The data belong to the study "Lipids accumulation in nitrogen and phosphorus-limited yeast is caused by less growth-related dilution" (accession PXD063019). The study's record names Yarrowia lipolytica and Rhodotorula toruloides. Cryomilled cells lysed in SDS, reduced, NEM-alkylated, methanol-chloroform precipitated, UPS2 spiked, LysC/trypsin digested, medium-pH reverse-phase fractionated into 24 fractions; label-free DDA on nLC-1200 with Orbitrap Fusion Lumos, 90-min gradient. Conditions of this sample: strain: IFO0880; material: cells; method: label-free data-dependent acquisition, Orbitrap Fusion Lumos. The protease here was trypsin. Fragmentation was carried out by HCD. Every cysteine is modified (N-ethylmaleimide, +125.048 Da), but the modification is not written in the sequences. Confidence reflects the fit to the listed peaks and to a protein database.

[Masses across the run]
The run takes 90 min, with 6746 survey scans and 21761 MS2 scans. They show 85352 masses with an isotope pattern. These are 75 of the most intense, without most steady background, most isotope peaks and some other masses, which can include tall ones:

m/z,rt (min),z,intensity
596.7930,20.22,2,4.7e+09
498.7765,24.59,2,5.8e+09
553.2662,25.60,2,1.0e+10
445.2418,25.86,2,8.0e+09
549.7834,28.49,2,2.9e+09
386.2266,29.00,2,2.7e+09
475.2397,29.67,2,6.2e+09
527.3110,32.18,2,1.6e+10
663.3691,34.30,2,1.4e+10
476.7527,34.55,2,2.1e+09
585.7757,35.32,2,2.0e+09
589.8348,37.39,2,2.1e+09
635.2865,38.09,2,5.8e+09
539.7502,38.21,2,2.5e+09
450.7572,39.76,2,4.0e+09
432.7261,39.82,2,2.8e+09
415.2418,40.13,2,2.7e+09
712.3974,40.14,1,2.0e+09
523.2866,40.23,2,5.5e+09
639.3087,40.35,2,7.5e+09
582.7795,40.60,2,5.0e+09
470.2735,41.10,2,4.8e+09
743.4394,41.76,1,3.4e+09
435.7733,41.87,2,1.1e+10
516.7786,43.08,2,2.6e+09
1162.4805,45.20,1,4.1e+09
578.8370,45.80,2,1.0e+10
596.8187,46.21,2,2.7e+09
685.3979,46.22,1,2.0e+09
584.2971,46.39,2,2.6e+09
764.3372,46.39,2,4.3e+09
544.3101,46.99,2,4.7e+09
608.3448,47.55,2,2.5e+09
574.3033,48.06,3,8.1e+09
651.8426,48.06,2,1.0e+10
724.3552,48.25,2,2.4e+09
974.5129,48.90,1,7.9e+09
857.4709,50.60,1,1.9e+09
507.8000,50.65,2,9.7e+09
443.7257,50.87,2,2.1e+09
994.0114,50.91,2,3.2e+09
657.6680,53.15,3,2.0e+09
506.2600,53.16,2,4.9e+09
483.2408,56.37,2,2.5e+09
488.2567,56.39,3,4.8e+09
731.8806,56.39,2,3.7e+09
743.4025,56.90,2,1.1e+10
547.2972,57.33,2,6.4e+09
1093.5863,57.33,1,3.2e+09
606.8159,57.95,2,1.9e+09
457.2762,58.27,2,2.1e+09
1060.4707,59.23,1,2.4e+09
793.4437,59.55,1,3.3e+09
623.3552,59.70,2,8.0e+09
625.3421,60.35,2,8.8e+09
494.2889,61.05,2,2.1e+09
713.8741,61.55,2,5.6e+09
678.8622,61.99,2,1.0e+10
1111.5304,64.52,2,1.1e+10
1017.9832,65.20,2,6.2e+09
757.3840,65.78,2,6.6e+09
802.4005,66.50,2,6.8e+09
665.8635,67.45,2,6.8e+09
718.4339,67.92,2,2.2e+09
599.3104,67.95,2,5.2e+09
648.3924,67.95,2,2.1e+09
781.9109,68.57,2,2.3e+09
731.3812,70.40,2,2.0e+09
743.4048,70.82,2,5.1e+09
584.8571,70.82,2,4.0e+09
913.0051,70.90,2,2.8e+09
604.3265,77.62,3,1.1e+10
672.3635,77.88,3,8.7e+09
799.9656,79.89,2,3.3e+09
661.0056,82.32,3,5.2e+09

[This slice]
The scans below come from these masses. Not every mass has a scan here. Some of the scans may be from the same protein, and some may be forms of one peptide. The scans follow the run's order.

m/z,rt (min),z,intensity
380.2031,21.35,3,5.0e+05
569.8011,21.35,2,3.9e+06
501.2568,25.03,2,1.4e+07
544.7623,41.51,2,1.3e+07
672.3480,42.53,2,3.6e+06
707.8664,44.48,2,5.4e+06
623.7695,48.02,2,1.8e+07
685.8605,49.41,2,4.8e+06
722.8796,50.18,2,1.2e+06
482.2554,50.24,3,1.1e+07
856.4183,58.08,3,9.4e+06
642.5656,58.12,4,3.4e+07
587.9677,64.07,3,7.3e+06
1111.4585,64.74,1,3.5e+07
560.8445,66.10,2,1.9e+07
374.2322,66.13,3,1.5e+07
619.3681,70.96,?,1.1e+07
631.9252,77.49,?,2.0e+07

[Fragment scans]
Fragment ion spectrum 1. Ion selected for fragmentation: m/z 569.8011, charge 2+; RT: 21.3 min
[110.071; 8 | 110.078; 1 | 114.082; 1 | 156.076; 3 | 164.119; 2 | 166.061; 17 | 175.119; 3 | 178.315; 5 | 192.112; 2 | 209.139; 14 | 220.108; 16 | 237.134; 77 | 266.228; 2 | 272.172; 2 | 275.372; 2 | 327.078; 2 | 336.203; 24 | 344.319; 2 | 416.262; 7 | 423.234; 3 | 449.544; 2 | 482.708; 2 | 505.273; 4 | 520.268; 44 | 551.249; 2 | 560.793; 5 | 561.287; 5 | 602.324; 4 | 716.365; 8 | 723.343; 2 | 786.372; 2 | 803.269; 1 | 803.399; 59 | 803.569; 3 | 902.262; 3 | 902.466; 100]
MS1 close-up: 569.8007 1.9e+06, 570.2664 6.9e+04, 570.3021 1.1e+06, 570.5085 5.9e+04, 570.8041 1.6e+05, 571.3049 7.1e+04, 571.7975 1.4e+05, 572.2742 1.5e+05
Explained peaks: 902.47 (y8); 237.13 (b2); 803.40 (y7); 520.27 (y9++); 336.20 (b3); 209.14 (a2); 110.07 (imm. H); 716.37 (y6); 416.26 (y3); 561.29 (precursor-NH3++); 560.79 (precursor-H2O++); 602.32 (y5); 423.23 (b4); 175.12 (y1); 723.34 (b7); 786.37 (y7-NH3)
Best match: VHVSNADLQR
Reliability: 99%
Protein: Plasma membrane ATPase (FGENESH: predicted gene_4.96, A0A0K3C9M6)

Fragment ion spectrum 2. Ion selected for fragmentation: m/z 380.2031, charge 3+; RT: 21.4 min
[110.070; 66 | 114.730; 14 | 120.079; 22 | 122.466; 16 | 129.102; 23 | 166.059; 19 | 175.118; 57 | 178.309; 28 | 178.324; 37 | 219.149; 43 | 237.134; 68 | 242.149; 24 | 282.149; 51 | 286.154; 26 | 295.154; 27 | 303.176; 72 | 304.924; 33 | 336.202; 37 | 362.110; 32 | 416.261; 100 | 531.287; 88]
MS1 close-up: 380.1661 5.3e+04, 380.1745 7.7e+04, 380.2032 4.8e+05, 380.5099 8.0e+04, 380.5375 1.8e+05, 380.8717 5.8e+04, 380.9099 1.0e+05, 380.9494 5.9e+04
The same neutral mass as scan 1, at another charge and at about the same time. The peaks in common include scan 1's b2, b3, y1 and y3.
Explained peaks: 416.26 (y3); 531.29 (y4); 303.18 (y2); 237.13 (b2); 110.07 (imm. H); 175.12 (y1); 336.20 (b3); 242.15 (internal LQ)
Best match: VHVSNADLQR
Reliability: 99%
Protein: Plasma membrane ATPase (FGENESH: predicted gene_4.96, A0A0K3C9M6)

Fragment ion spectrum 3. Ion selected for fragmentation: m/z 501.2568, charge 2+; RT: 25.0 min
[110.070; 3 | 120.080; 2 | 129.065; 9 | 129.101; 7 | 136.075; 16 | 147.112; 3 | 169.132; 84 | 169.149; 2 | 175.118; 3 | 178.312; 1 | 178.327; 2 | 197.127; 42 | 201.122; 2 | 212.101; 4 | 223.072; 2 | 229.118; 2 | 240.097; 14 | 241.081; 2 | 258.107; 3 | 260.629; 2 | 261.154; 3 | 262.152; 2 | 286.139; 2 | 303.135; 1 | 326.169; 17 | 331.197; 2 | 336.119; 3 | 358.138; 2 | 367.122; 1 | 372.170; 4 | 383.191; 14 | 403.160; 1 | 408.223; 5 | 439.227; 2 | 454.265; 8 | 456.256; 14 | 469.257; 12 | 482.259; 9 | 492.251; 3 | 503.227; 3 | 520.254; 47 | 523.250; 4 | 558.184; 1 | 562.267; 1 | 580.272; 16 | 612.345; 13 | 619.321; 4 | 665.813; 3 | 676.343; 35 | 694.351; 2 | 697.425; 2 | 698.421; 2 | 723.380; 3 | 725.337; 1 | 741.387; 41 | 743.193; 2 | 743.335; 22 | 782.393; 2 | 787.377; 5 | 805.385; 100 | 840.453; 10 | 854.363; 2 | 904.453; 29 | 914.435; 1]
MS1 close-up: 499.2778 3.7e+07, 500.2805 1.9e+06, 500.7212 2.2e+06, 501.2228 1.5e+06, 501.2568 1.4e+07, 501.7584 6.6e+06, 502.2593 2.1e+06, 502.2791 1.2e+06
Explained peaks: 805.39 (y7); 169.13 (a2); 520.25 (y4); 197.13 (b2); 741.39 (y7-CH4SO); 676.34 (y6); 904.45 (y8); 326.17 (b3); 383.19 (b4); 456.26 (y4-CH4SO); 612.35 (y6-CH4SO); 469.26 (precursor-CH4SO++); 840.45 (y8-CH4SO); 482.26 (b5); 454.27 (a5); 787.38 (y7-H2O); 619.32 (y5); 175.12 (y1); 492.25 (precursor-H2O++); 503.23 (y4-NH3); 229.12 (internal VE); 201.12 (internal VE-CO); 286.14 (internal VEG); 260.63 (y4++)
Best match: PVEGVPM[Oxidation]TR
Reliability: 98%
Protein: Plasma membrane ATPase (FGENESH: predicted gene_4.96, A0A0K3C9M6)

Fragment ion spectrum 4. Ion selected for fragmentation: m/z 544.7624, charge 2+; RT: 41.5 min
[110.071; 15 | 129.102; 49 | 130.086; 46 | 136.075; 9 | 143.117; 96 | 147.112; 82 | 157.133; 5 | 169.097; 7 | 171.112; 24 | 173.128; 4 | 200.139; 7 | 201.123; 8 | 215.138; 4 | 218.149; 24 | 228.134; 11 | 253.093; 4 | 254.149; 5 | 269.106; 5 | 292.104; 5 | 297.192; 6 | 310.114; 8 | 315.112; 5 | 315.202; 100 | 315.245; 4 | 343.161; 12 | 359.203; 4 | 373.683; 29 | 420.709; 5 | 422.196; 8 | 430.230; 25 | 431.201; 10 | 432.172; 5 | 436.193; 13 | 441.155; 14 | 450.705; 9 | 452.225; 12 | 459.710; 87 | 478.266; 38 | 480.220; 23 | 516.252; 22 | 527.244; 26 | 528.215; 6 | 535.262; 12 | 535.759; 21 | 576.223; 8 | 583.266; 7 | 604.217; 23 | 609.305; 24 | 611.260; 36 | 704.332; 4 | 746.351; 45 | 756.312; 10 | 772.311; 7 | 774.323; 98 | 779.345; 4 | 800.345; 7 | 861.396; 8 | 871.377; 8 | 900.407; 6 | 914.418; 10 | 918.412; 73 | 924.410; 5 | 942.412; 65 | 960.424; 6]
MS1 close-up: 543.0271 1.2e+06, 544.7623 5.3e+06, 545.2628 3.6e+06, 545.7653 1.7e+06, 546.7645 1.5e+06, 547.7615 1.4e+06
Explained peaks: 315.20 (y3); 774.32 (b7); 143.12 (a2); 459.71 (y8++); 147.11 (y1); 918.41 (y8); 942.41 (b9); 129.10 (y1-H2O); 130.09 (y1-NH3); 478.27 (y4); 611.26 (b6); 373.68 (y6++); 609.31 (y5); 171.11 (b2); 218.15 (y2); 480.22 (b5); 516.25 (y9++); 535.76 (precursor-H2O++); 110.07 (imm. H); 441.16 (internal GDHM); 436.19 (b8++); 452.23 (a5); 343.16 (b4); 228.13 (b3); 914.42 (a9); 756.31 (b7-H2O); 431.20 (y7++); 136.08 (imm. Y); 450.71 (y8-H2O++); 422.20 (y7-H2O++); 871.38 (b8); 861.40 (y7); 310.11 (internal GDH); 201.12 (y2-NH3); 169.10 (internal PA); 200.14 (a3); 583.27 (a6); 297.19 (y3-H2O); 900.41 (y8-H2O); 432.17 (internal HMY); 924.41 (b9-H2O); 269.11 (internal HM); 253.09 (internal DH)
Best match: GLGDHMYPAK
Reliability: 99%
Protein: Plasma membrane ATPase (FGENESH: predicted gene_4.96, A0A0K3C9M6)

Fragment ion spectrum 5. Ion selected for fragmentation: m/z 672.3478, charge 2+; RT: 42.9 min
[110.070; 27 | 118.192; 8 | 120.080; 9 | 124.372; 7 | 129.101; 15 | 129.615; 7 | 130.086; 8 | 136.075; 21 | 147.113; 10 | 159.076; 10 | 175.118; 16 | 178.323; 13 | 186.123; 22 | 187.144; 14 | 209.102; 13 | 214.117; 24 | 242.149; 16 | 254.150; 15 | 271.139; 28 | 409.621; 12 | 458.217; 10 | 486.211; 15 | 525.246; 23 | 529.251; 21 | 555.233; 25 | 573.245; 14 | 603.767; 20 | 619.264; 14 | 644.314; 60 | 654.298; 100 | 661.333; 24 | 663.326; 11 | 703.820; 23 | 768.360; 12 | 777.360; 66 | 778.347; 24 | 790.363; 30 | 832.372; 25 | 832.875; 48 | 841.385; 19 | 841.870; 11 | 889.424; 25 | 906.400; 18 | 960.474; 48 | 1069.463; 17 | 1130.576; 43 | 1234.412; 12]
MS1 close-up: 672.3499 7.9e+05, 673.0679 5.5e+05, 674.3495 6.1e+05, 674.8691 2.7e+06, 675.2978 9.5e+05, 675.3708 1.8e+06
Explained peaks: 960.47 (y10); 1130.58 (y12); 790.36 (y8); 271.14 (b3); 889.42 (y9); 214.12 (b2); 186.12 (a2); 175.12 (y1); 242.15 (internal GIA)
Best match: NVGIAVEGATDAAR
Reliability: 99%
Protein: Plasma membrane ATPase (FGENESH: predicted gene_4.96, A0A0K3C9M6)

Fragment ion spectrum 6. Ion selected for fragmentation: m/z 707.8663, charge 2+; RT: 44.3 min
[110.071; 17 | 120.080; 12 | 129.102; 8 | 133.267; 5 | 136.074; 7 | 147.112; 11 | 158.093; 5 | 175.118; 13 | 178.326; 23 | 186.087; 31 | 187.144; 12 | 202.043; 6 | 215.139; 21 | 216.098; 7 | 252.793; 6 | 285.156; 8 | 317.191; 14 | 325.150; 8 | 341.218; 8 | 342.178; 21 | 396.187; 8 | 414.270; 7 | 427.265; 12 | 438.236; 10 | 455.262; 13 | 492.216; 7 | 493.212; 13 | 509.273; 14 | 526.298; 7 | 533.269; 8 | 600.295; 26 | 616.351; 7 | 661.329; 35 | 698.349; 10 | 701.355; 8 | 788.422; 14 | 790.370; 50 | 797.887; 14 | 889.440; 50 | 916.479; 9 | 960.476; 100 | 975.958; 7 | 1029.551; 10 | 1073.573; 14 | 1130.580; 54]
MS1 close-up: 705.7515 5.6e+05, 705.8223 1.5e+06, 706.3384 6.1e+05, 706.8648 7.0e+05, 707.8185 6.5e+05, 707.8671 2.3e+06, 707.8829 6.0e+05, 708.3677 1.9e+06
Against scan 5, the neutral mass is about 71.04 Da heavier. Recurring here: that scan's y1, y8, y9, y10 and y12. Moved by the same mass: scan 5's b2 to 285.16 (b3 here), b3 to 342.18 (b4 here).
Explained peaks: 960.48 (y10); 1130.58 (y12); 790.37 (y8); 889.44 (y9); 661.33 (y7); 186.09 (b2); 342.18 (b4); 317.19 (y3); 509.27 (b6-NH3); 1073.57 (y11); 175.12 (y1); 455.26 (b5); 427.27 (a5); 438.24 (b5-NH3); 533.27 (y5); 285.16 (b3); 325.15 (b4-NH3); 341.22 (internal VGIA); 526.30 (b6); 158.09 (a2)
Best match: ANVGIAVEGATDAAR
Reliability: 98%
Protein: Plasma membrane ATPase (FGENESH: predicted gene_4.96, A0A0K3C9M6)

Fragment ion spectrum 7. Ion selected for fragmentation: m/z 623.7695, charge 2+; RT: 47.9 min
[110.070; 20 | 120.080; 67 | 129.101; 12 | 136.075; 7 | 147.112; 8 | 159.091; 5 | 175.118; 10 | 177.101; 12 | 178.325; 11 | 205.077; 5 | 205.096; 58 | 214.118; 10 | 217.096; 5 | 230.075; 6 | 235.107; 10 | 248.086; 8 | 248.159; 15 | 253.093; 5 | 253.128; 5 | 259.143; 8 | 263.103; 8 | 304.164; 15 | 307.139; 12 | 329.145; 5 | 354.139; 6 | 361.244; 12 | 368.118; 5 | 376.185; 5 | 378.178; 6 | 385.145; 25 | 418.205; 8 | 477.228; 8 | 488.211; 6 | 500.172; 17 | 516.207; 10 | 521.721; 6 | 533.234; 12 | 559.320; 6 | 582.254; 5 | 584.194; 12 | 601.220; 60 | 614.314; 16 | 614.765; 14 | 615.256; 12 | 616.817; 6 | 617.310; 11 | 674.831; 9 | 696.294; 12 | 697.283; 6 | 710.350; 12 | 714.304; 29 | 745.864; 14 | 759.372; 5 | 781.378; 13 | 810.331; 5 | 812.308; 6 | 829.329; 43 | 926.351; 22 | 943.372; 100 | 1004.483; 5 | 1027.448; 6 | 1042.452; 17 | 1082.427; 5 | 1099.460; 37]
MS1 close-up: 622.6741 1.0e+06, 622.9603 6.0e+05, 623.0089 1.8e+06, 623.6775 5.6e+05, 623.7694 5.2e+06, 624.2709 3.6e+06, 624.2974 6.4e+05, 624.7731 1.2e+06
Explained peaks: 943.37 (y8); 120.08 (imm. F); 601.22 (y5); 205.10 (b2); 829.33 (y7); 1099.46 (y10); 714.30 (y6); 385.15 (y3); 926.35 (y8-NH3); 110.07 (imm. H); 500.17 (y4); 304.16 (b3); 614.77 (precursor-H2O++); 584.19 (y5-NH3); 615.26 (precursor-NH3++); 696.29 (y6-H2O); 177.10 (a2); 533.23 (b5); 214.12 (internal VN); 516.21 (b5-NH3); 248.09 (y2); 418.21 (b4); 521.72 (y9++); 230.08 (y2-H2O); 697.28 (y6-NH3); 812.31 (y7-NH3); 354.14 (internal TDH); 368.12 (y3-NH3); 253.09 (internal DH); 329.15 (internal VND); 1082.43 (y10-NH3)
Best match: FGVNDITDHND
Reliability: 99%
Protein: Plasma membrane ATPase (FGENESH: predicted gene_4.96, A0A0K3C9M6)

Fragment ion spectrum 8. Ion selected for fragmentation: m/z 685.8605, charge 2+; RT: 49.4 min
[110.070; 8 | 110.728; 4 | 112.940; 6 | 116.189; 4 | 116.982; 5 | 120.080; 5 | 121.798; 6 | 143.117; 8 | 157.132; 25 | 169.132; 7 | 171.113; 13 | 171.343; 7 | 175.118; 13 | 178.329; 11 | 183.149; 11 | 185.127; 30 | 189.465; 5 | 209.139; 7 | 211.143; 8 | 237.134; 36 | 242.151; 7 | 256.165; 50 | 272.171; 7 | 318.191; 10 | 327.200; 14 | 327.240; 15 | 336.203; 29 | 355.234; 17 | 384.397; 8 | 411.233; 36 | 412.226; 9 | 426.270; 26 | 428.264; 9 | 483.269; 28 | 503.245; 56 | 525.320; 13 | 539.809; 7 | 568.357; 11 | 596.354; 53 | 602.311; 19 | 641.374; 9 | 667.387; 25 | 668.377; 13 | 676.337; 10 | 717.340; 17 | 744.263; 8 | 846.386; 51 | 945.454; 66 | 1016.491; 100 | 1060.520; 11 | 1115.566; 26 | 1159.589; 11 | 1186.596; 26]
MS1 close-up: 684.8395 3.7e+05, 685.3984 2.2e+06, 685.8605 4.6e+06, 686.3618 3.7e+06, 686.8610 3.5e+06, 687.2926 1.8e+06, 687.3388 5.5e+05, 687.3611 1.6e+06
Explained peaks: 1016.49 (y10); 945.45 (y9); 503.25 (y5); 846.39 (y8); 256.17 (b3); 185.13 (b2); 1186.60 (y12); 1115.57 (y11); 426.27 (b5); 157.13 (a2); 602.31 (y6); 355.23 (b4); 717.34 (y7); 327.24 (a4); 171.11 (internal AV); 143.12 (internal AV-CO); 242.15 (internal AVA)
Best match: ALAVAVEDVPSGN[Deamidated]K
Reliability: 90%
Protein: Plasma membrane ATPase (FGENESH: predicted gene_4.96, A0A0K3C9M6)

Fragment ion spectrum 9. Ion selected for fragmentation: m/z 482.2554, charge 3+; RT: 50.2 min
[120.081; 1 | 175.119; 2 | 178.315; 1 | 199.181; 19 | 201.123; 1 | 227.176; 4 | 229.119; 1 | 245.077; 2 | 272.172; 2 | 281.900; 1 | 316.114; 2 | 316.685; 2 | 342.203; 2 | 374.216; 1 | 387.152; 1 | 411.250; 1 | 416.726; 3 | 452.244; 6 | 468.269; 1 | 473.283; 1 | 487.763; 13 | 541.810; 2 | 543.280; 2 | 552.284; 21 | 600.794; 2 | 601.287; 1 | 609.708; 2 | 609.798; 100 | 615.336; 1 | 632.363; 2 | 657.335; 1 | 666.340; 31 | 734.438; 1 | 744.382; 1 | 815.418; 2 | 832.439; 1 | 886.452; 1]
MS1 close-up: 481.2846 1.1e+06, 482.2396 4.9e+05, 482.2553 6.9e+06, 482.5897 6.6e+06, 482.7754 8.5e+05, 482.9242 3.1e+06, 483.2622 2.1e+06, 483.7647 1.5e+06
Explained peaks: 609.80 (y11++); 666.34 (y12++); 552.28 (y10++); 199.18 (a2); 487.76 (y9++); 452.24 (y8++); 227.18 (b2); 416.73 (y7++); 245.08 (internal DE); 316.11 (internal DEA); 543.28 (y10-H2O++); 815.42 (y7-NH3); 316.69 (y5++); 600.79 (y11-H2O++); 272.17 (y2); 632.36 (y5); 175.12 (y1); 342.20 (b3); 601.29 (y11-NH3++); 744.38 (y6-NH3); 201.12 (internal LD-CO); 468.27 (y4-NH3); 832.44 (y7); 615.34 (y5-NH3); 886.45 (y8-NH3); 120.08 (imm. F); 229.12 (internal LD); 657.34 (y12-H2O++); 411.25 (y3-NH3); 387.15 (internal DEAA)
Best match: LLDEAAAEFGRPR
Reliability: 99%
Protein: BY PROTMAP: gi|342319288|gb|EGU11237.1| Proteophosphoglycan ppg4 [Rhodotorula glutinis ATCC 204091] (FGENESH: predicted gene_1.782, A0A0K3CCM6)

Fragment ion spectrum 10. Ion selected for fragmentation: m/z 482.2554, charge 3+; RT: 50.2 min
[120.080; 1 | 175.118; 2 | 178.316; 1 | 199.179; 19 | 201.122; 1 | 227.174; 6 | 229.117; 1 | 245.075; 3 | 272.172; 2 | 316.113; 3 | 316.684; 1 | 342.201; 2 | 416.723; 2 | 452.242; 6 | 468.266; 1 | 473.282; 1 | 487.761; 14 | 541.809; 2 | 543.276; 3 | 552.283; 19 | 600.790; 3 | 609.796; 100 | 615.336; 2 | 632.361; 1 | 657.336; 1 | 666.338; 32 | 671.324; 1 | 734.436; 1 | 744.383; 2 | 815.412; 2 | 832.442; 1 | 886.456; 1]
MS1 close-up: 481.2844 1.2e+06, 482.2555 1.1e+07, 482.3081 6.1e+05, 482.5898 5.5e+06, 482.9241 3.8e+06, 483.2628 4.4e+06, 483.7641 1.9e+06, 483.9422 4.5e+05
The same precursor as scan 9 and at about the same time. Recurring here: scan 9's y5++, y7, y7++, y8++, y9++, y10++, y11++ and y12++.
Explained peaks: 609.80 (y11++); 666.34 (y12++); 199.18 (a2); 552.28 (y10++); 487.76 (y9++); 452.24 (y8++); 227.17 (b2); 316.11 (internal DEA); 245.08 (internal DE); 600.79 (y11-H2O++); 543.28 (y10-H2O++); 416.72 (y7++); 744.38 (y6-NH3); 175.12 (y1); 615.34 (y5-NH3); 342.20 (b3); 272.17 (y2); 815.41 (y7-NH3); 657.34 (y12-H2O++); 832.44 (y7); 316.68 (y5++); 632.36 (y5); 201.12 (internal LD-CO); 120.08 (imm. F); 886.46 (y8-NH3); 229.12 (internal LD); 468.27 (y4-NH3)
Best match: LLDEAAAEFGRPR
Reliability: 99%
Protein: BY PROTMAP: gi|342319288|gb|EGU11237.1| Proteophosphoglycan ppg4 [Rhodotorula glutinis ATCC 204091] (FGENESH: predicted gene_1.782, A0A0K3CCM6)

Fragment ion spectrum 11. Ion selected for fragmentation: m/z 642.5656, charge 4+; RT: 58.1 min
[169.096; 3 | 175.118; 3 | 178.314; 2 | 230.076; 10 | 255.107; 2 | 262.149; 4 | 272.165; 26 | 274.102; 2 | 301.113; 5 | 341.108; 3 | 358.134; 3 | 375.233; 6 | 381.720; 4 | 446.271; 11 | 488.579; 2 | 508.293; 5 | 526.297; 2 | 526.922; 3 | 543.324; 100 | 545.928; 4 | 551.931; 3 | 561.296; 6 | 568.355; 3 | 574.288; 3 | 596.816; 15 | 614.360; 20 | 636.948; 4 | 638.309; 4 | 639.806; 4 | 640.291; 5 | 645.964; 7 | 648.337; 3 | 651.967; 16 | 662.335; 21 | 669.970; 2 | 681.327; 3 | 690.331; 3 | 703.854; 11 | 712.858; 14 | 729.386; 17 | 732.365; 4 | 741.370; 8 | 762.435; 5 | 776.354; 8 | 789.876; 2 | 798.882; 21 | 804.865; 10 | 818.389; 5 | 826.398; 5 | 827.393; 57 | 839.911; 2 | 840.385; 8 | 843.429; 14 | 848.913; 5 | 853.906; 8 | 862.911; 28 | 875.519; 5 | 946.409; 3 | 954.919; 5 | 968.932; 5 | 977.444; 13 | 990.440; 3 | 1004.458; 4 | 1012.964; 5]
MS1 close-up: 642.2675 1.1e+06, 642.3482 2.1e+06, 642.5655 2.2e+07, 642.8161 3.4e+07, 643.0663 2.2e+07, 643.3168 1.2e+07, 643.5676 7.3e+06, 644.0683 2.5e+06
Explained peaks: 543.32 (y5); 272.17 (y5++); 614.36 (y6); 729.39 (y7); 843.43 (y8); 446.27 (y4); 230.08 (internal GDG); 375.23 (y3); 875.52 (b8); 301.11 (internal AND); 762.44 (b7); 262.15 (y2); 381.72 (b7++); 358.13 (internal DGAN); 175.12 (y1); 568.36 (b5); 990.44 (y19-H2O++); 526.30 (y5-NH3); 274.10 (internal TGD)
Best match: RLQGLGHLCAM[Oxidation]TGDGANDAPALSR via the M+2 peak
Reliability: 99%
Protein: Plasma membrane ATPase (FGENESH: predicted gene_4.96, A0A0K3C9M6)

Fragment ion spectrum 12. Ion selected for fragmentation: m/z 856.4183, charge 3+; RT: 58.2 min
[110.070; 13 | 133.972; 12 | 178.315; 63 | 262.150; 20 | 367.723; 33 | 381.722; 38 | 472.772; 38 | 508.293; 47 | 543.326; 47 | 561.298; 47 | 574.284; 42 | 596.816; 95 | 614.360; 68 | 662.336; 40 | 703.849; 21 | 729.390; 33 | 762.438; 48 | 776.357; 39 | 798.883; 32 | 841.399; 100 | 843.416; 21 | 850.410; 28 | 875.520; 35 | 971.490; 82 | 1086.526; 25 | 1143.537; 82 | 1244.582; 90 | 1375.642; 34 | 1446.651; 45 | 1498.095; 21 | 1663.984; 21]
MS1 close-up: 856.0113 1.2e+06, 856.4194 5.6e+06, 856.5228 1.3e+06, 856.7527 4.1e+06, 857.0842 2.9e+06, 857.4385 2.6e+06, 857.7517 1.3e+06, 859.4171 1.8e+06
Explained peaks: 1244.58 (y13); 971.49 (y10); 1143.54 (y12); 614.36 (y6); 762.44 (b7); 543.33 (y5); 381.72 (b7++); 875.52 (b8); 729.39 (y7); 1086.53 (y11); 262.15 (y2); 110.07 (imm. H)
Best match: RLQGLGHLCAM[Oxidation]TGDGANDAPALSR via the M+2 peak
Reliability: 90%
Protein: Plasma membrane ATPase (FGENESH: predicted gene_4.96, A0A0K3C9M6)

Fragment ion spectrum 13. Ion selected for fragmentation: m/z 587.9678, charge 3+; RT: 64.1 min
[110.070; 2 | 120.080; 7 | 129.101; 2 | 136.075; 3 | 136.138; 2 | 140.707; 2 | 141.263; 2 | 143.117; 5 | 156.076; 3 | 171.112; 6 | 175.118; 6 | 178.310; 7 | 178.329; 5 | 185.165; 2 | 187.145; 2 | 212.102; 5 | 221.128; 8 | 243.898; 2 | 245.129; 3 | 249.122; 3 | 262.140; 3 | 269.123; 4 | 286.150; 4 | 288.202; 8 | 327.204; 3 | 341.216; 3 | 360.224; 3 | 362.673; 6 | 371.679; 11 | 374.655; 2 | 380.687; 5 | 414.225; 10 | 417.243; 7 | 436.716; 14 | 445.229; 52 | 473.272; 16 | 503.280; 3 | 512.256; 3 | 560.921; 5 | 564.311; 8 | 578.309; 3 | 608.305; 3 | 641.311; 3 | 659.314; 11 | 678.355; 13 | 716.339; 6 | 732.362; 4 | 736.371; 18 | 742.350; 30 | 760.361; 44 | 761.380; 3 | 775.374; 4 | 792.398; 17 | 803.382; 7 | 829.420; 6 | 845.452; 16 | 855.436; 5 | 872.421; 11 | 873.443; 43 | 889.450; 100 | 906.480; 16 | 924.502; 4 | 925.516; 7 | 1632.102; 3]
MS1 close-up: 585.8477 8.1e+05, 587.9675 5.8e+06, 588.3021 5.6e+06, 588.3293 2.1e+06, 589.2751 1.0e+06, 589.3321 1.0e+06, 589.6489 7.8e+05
Explained peaks: 889.45 (y7); 445.23 (y7++); 760.36 (b6); 873.44 (b7); 742.35 (b6-H2O); 792.40 (y6); 845.45 (a7); 436.72 (y7-NH3++); 678.36 (y5); 659.31 (b5); 872.42 (y7-NH3); 371.68 (b6-H2O++); 564.31 (y4); 288.20 (y2); 120.08 (imm. F); 417.24 (y3); 175.12 (y1); 212.10 (internal PN); 380.69 (b6++); 855.44 (b7-H2O); 732.36 (a6); 269.12 (b2-NH3); 775.37 (y6-NH3); 286.15 (b2); 245.13 (internal PF); 608.31 (y10-NH3++); 512.26 (b4-H2O)
Best match: ERPFETLPNNFELR
Reliability: 99%
Protein: BY PROTMAP: gi|342319288|gb|EGU11237.1| Proteophosphoglycan ppg4 [Rhodotorula glutinis ATCC 204091] (FGENESH: predicted gene_1.782, A0A0K3CCM6)

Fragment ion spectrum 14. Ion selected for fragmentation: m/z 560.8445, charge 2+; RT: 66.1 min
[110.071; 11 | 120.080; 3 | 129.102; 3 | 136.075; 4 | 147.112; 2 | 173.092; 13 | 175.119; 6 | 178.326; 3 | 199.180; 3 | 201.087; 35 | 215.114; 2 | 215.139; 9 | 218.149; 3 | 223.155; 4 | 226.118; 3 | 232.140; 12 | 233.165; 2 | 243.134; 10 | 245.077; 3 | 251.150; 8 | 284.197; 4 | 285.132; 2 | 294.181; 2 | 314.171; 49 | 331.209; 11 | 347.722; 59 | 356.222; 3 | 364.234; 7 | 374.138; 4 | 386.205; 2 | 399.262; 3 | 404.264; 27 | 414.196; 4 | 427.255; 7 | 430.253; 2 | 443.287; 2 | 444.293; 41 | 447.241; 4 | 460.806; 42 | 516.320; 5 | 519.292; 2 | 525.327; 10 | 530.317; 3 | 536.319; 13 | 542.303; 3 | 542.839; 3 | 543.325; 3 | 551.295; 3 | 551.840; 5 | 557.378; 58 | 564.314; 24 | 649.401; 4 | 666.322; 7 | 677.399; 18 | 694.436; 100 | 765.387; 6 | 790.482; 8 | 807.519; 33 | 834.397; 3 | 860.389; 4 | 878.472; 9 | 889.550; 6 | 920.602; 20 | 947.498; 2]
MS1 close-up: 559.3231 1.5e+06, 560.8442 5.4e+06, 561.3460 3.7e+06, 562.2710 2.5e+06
Explained peaks: 694.44 (y6); 347.72 (y6++); 557.38 (y5); 314.17 (b3); 460.81 (y8++); 444.29 (y4); 201.09 (b2); 807.52 (y7); 404.26 (y7++); 564.31 (b5); 920.60 (y8); 677.40 (b6); 173.09 (a2); 536.32 (a5); 232.14 (y2); 110.07 (imm. H); 331.21 (y3); 525.33 (y9++); 251.15 (internal LH); 790.48 (b7); 427.26 (b4); 364.23 (internal LLH); 175.12 (y1); 889.55 (b8); 516.32 (y9-H2O++); 551.84 (precursor-H2O++); 223.16 (internal LH-CO); 649.40 (a6); 399.26 (a4); 215.11 (y2-NH3)
Best match: AELLHILVGR
Reliability: 99%
Protein: SWR1-complex protein 4 (FGENESH: predicted gene_9.314, A0A0K3CK87)
Probable second peptide in the scan: LELVDFGATR, 2+, precursor 560.80. Ions: 243.13 (b2); 551.30 (y5); 666.32 (y6); 765.39 (y7); 878.47 (y8)

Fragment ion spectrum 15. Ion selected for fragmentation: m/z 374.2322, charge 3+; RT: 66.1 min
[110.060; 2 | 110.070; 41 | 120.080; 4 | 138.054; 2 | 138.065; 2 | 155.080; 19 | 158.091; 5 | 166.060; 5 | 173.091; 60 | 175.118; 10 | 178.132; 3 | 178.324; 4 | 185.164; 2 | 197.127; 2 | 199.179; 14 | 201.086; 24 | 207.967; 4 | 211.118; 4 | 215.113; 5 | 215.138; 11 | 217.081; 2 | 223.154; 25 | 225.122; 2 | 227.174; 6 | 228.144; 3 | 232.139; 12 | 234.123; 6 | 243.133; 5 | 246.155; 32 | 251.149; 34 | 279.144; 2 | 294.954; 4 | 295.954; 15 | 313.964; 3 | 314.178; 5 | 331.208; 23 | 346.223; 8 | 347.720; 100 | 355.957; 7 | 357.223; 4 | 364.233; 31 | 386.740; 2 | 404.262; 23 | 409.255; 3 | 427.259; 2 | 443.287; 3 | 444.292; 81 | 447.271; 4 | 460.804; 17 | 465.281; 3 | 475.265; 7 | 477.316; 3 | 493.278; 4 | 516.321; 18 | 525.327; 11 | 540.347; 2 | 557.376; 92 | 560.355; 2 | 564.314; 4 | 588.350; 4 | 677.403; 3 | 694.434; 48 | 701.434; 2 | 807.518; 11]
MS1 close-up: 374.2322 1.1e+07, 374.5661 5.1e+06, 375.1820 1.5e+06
Same neutral mass as scan 14, at another charge and at about the same time. The peaks in common include that scan's y4, y5, y6, y6++, y7, y7++, y8++ and y9++.
Explained peaks: 347.72 (y6++); 557.38 (y5); 444.29 (y4); 173.09 (a2); 694.43 (y6); 110.07 (imm. H); 251.15 (internal LH); 364.23 (internal LLH); 223.15 (internal LH-CO); 201.09 (b2); 331.21 (y3); 404.26 (y7++); 516.32 (y9-H2O++); 460.80 (y8++); 199.18 (internal LL-CO); 232.14 (y2); 525.33 (y9++); 807.52 (y7); 215.14 (internal EL-CO); 175.12 (y1); 227.17 (internal LL); 314.18 (y3-NH3); 243.13 (internal EL); 158.09 (y1-NH3); 215.11 (y2-NH3); 564.31 (b5); 493.28 (internal ELLH); 477.32 (internal LLHI); 386.74 (b7-H2O++); 225.12 (internal EL-H2O); 540.35 (y5-NH3)
Best match: AELLHILVGR
Reliability: 99%
Protein: SWR1-complex protein 4 (FGENESH: predicted gene_9.314, A0A0K3CK87)

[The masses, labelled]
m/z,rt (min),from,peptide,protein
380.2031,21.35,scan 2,VHVSNADLQR,Plasma membrane ATPase (A0A0K3C9M6)
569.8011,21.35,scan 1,VHVSNADLQR,Plasma membrane ATPase (A0A0K3C9M6)
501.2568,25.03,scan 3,PVEGVPM[Oxidation]TR,Plasma membrane ATPase (A0A0K3C9M6)
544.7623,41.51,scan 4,GLGDHMYPAK,Plasma membrane ATPase (A0A0K3C9M6)
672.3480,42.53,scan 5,NVGIAVEGATDAAR,Plasma membrane ATPase (A0A0K3C9M6)
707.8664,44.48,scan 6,ANVGIAVEGATDAAR,Plasma membrane ATPase (A0A0K3C9M6)
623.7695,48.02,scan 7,FGVNDITDHND,Plasma membrane ATPase (A0A0K3C9M6)
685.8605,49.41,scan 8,ALAVAVEDVPSGN[Deamidated]K,Plasma membrane ATPase (A0A0K3C9M6)
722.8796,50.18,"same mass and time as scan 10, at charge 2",LLDEAAAEFGRPR,BY PROTMAP: gi|342319288|gb|EGU11237.1| Proteophosphoglycan ppg4 [Rhodotorula glutinis ATCC 204091] (A0A0K3CCM6)
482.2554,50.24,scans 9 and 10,LLDEAAAEFGRPR,BY PROTMAP: gi|342319288|gb|EGU11237.1| Proteophosphoglycan ppg4 [Rhodotorula glutinis ATCC 204091] (A0A0K3CCM6)
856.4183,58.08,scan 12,RLQGLGHLCAM[Oxidation]TGDGANDAPALSR via the M+2 peak,Plasma membrane ATPase (A0A0K3C9M6)
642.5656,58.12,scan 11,RLQGLGHLCAM[Oxidation]TGDGANDAPALSR via the M+2 peak,Plasma membrane ATPase (A0A0K3C9M6)
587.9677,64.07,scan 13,ERPFETLPNNFELR,BY PROTMAP: gi|342319288|gb|EGU11237.1| Proteophosphoglycan ppg4 [Rhodotorula glutinis ATCC 204091] (A0A0K3CCM6)
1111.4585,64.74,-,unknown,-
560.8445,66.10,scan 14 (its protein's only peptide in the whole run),AELLHILVGR,SWR1-complex protein 4 (A0A0K3CK87) (rests on one peptide)
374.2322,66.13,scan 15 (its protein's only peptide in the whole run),AELLHILVGR,SWR1-complex protein 4 (A0A0K3CK87) (rests on one peptide)
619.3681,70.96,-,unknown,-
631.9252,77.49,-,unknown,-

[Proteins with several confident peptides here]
- Scans 1, 2, 3, 4, 5, 6, 7, 8, 11 and 12: 8 peptides of Plasma membrane ATPase (FGENESH: predicted gene_4.96, A0A0K3C9M6). These scans cover residues 535-548, 604-613, 653-691, 819-829, 940-948 and 977-986 of its 1001 residues.
- Scans 9, 10 and 13: 2 peptides of BY PROTMAP: gi|342319288|gb|EGU11237.1| Proteophosphoglycan ppg4 [Rhodotorula glutinis ATCC 204091] (FGENESH: predicted gene_1.782, A0A0K3CCM6). These scans cover residues 123-135 and 401-414 of its 660 residues.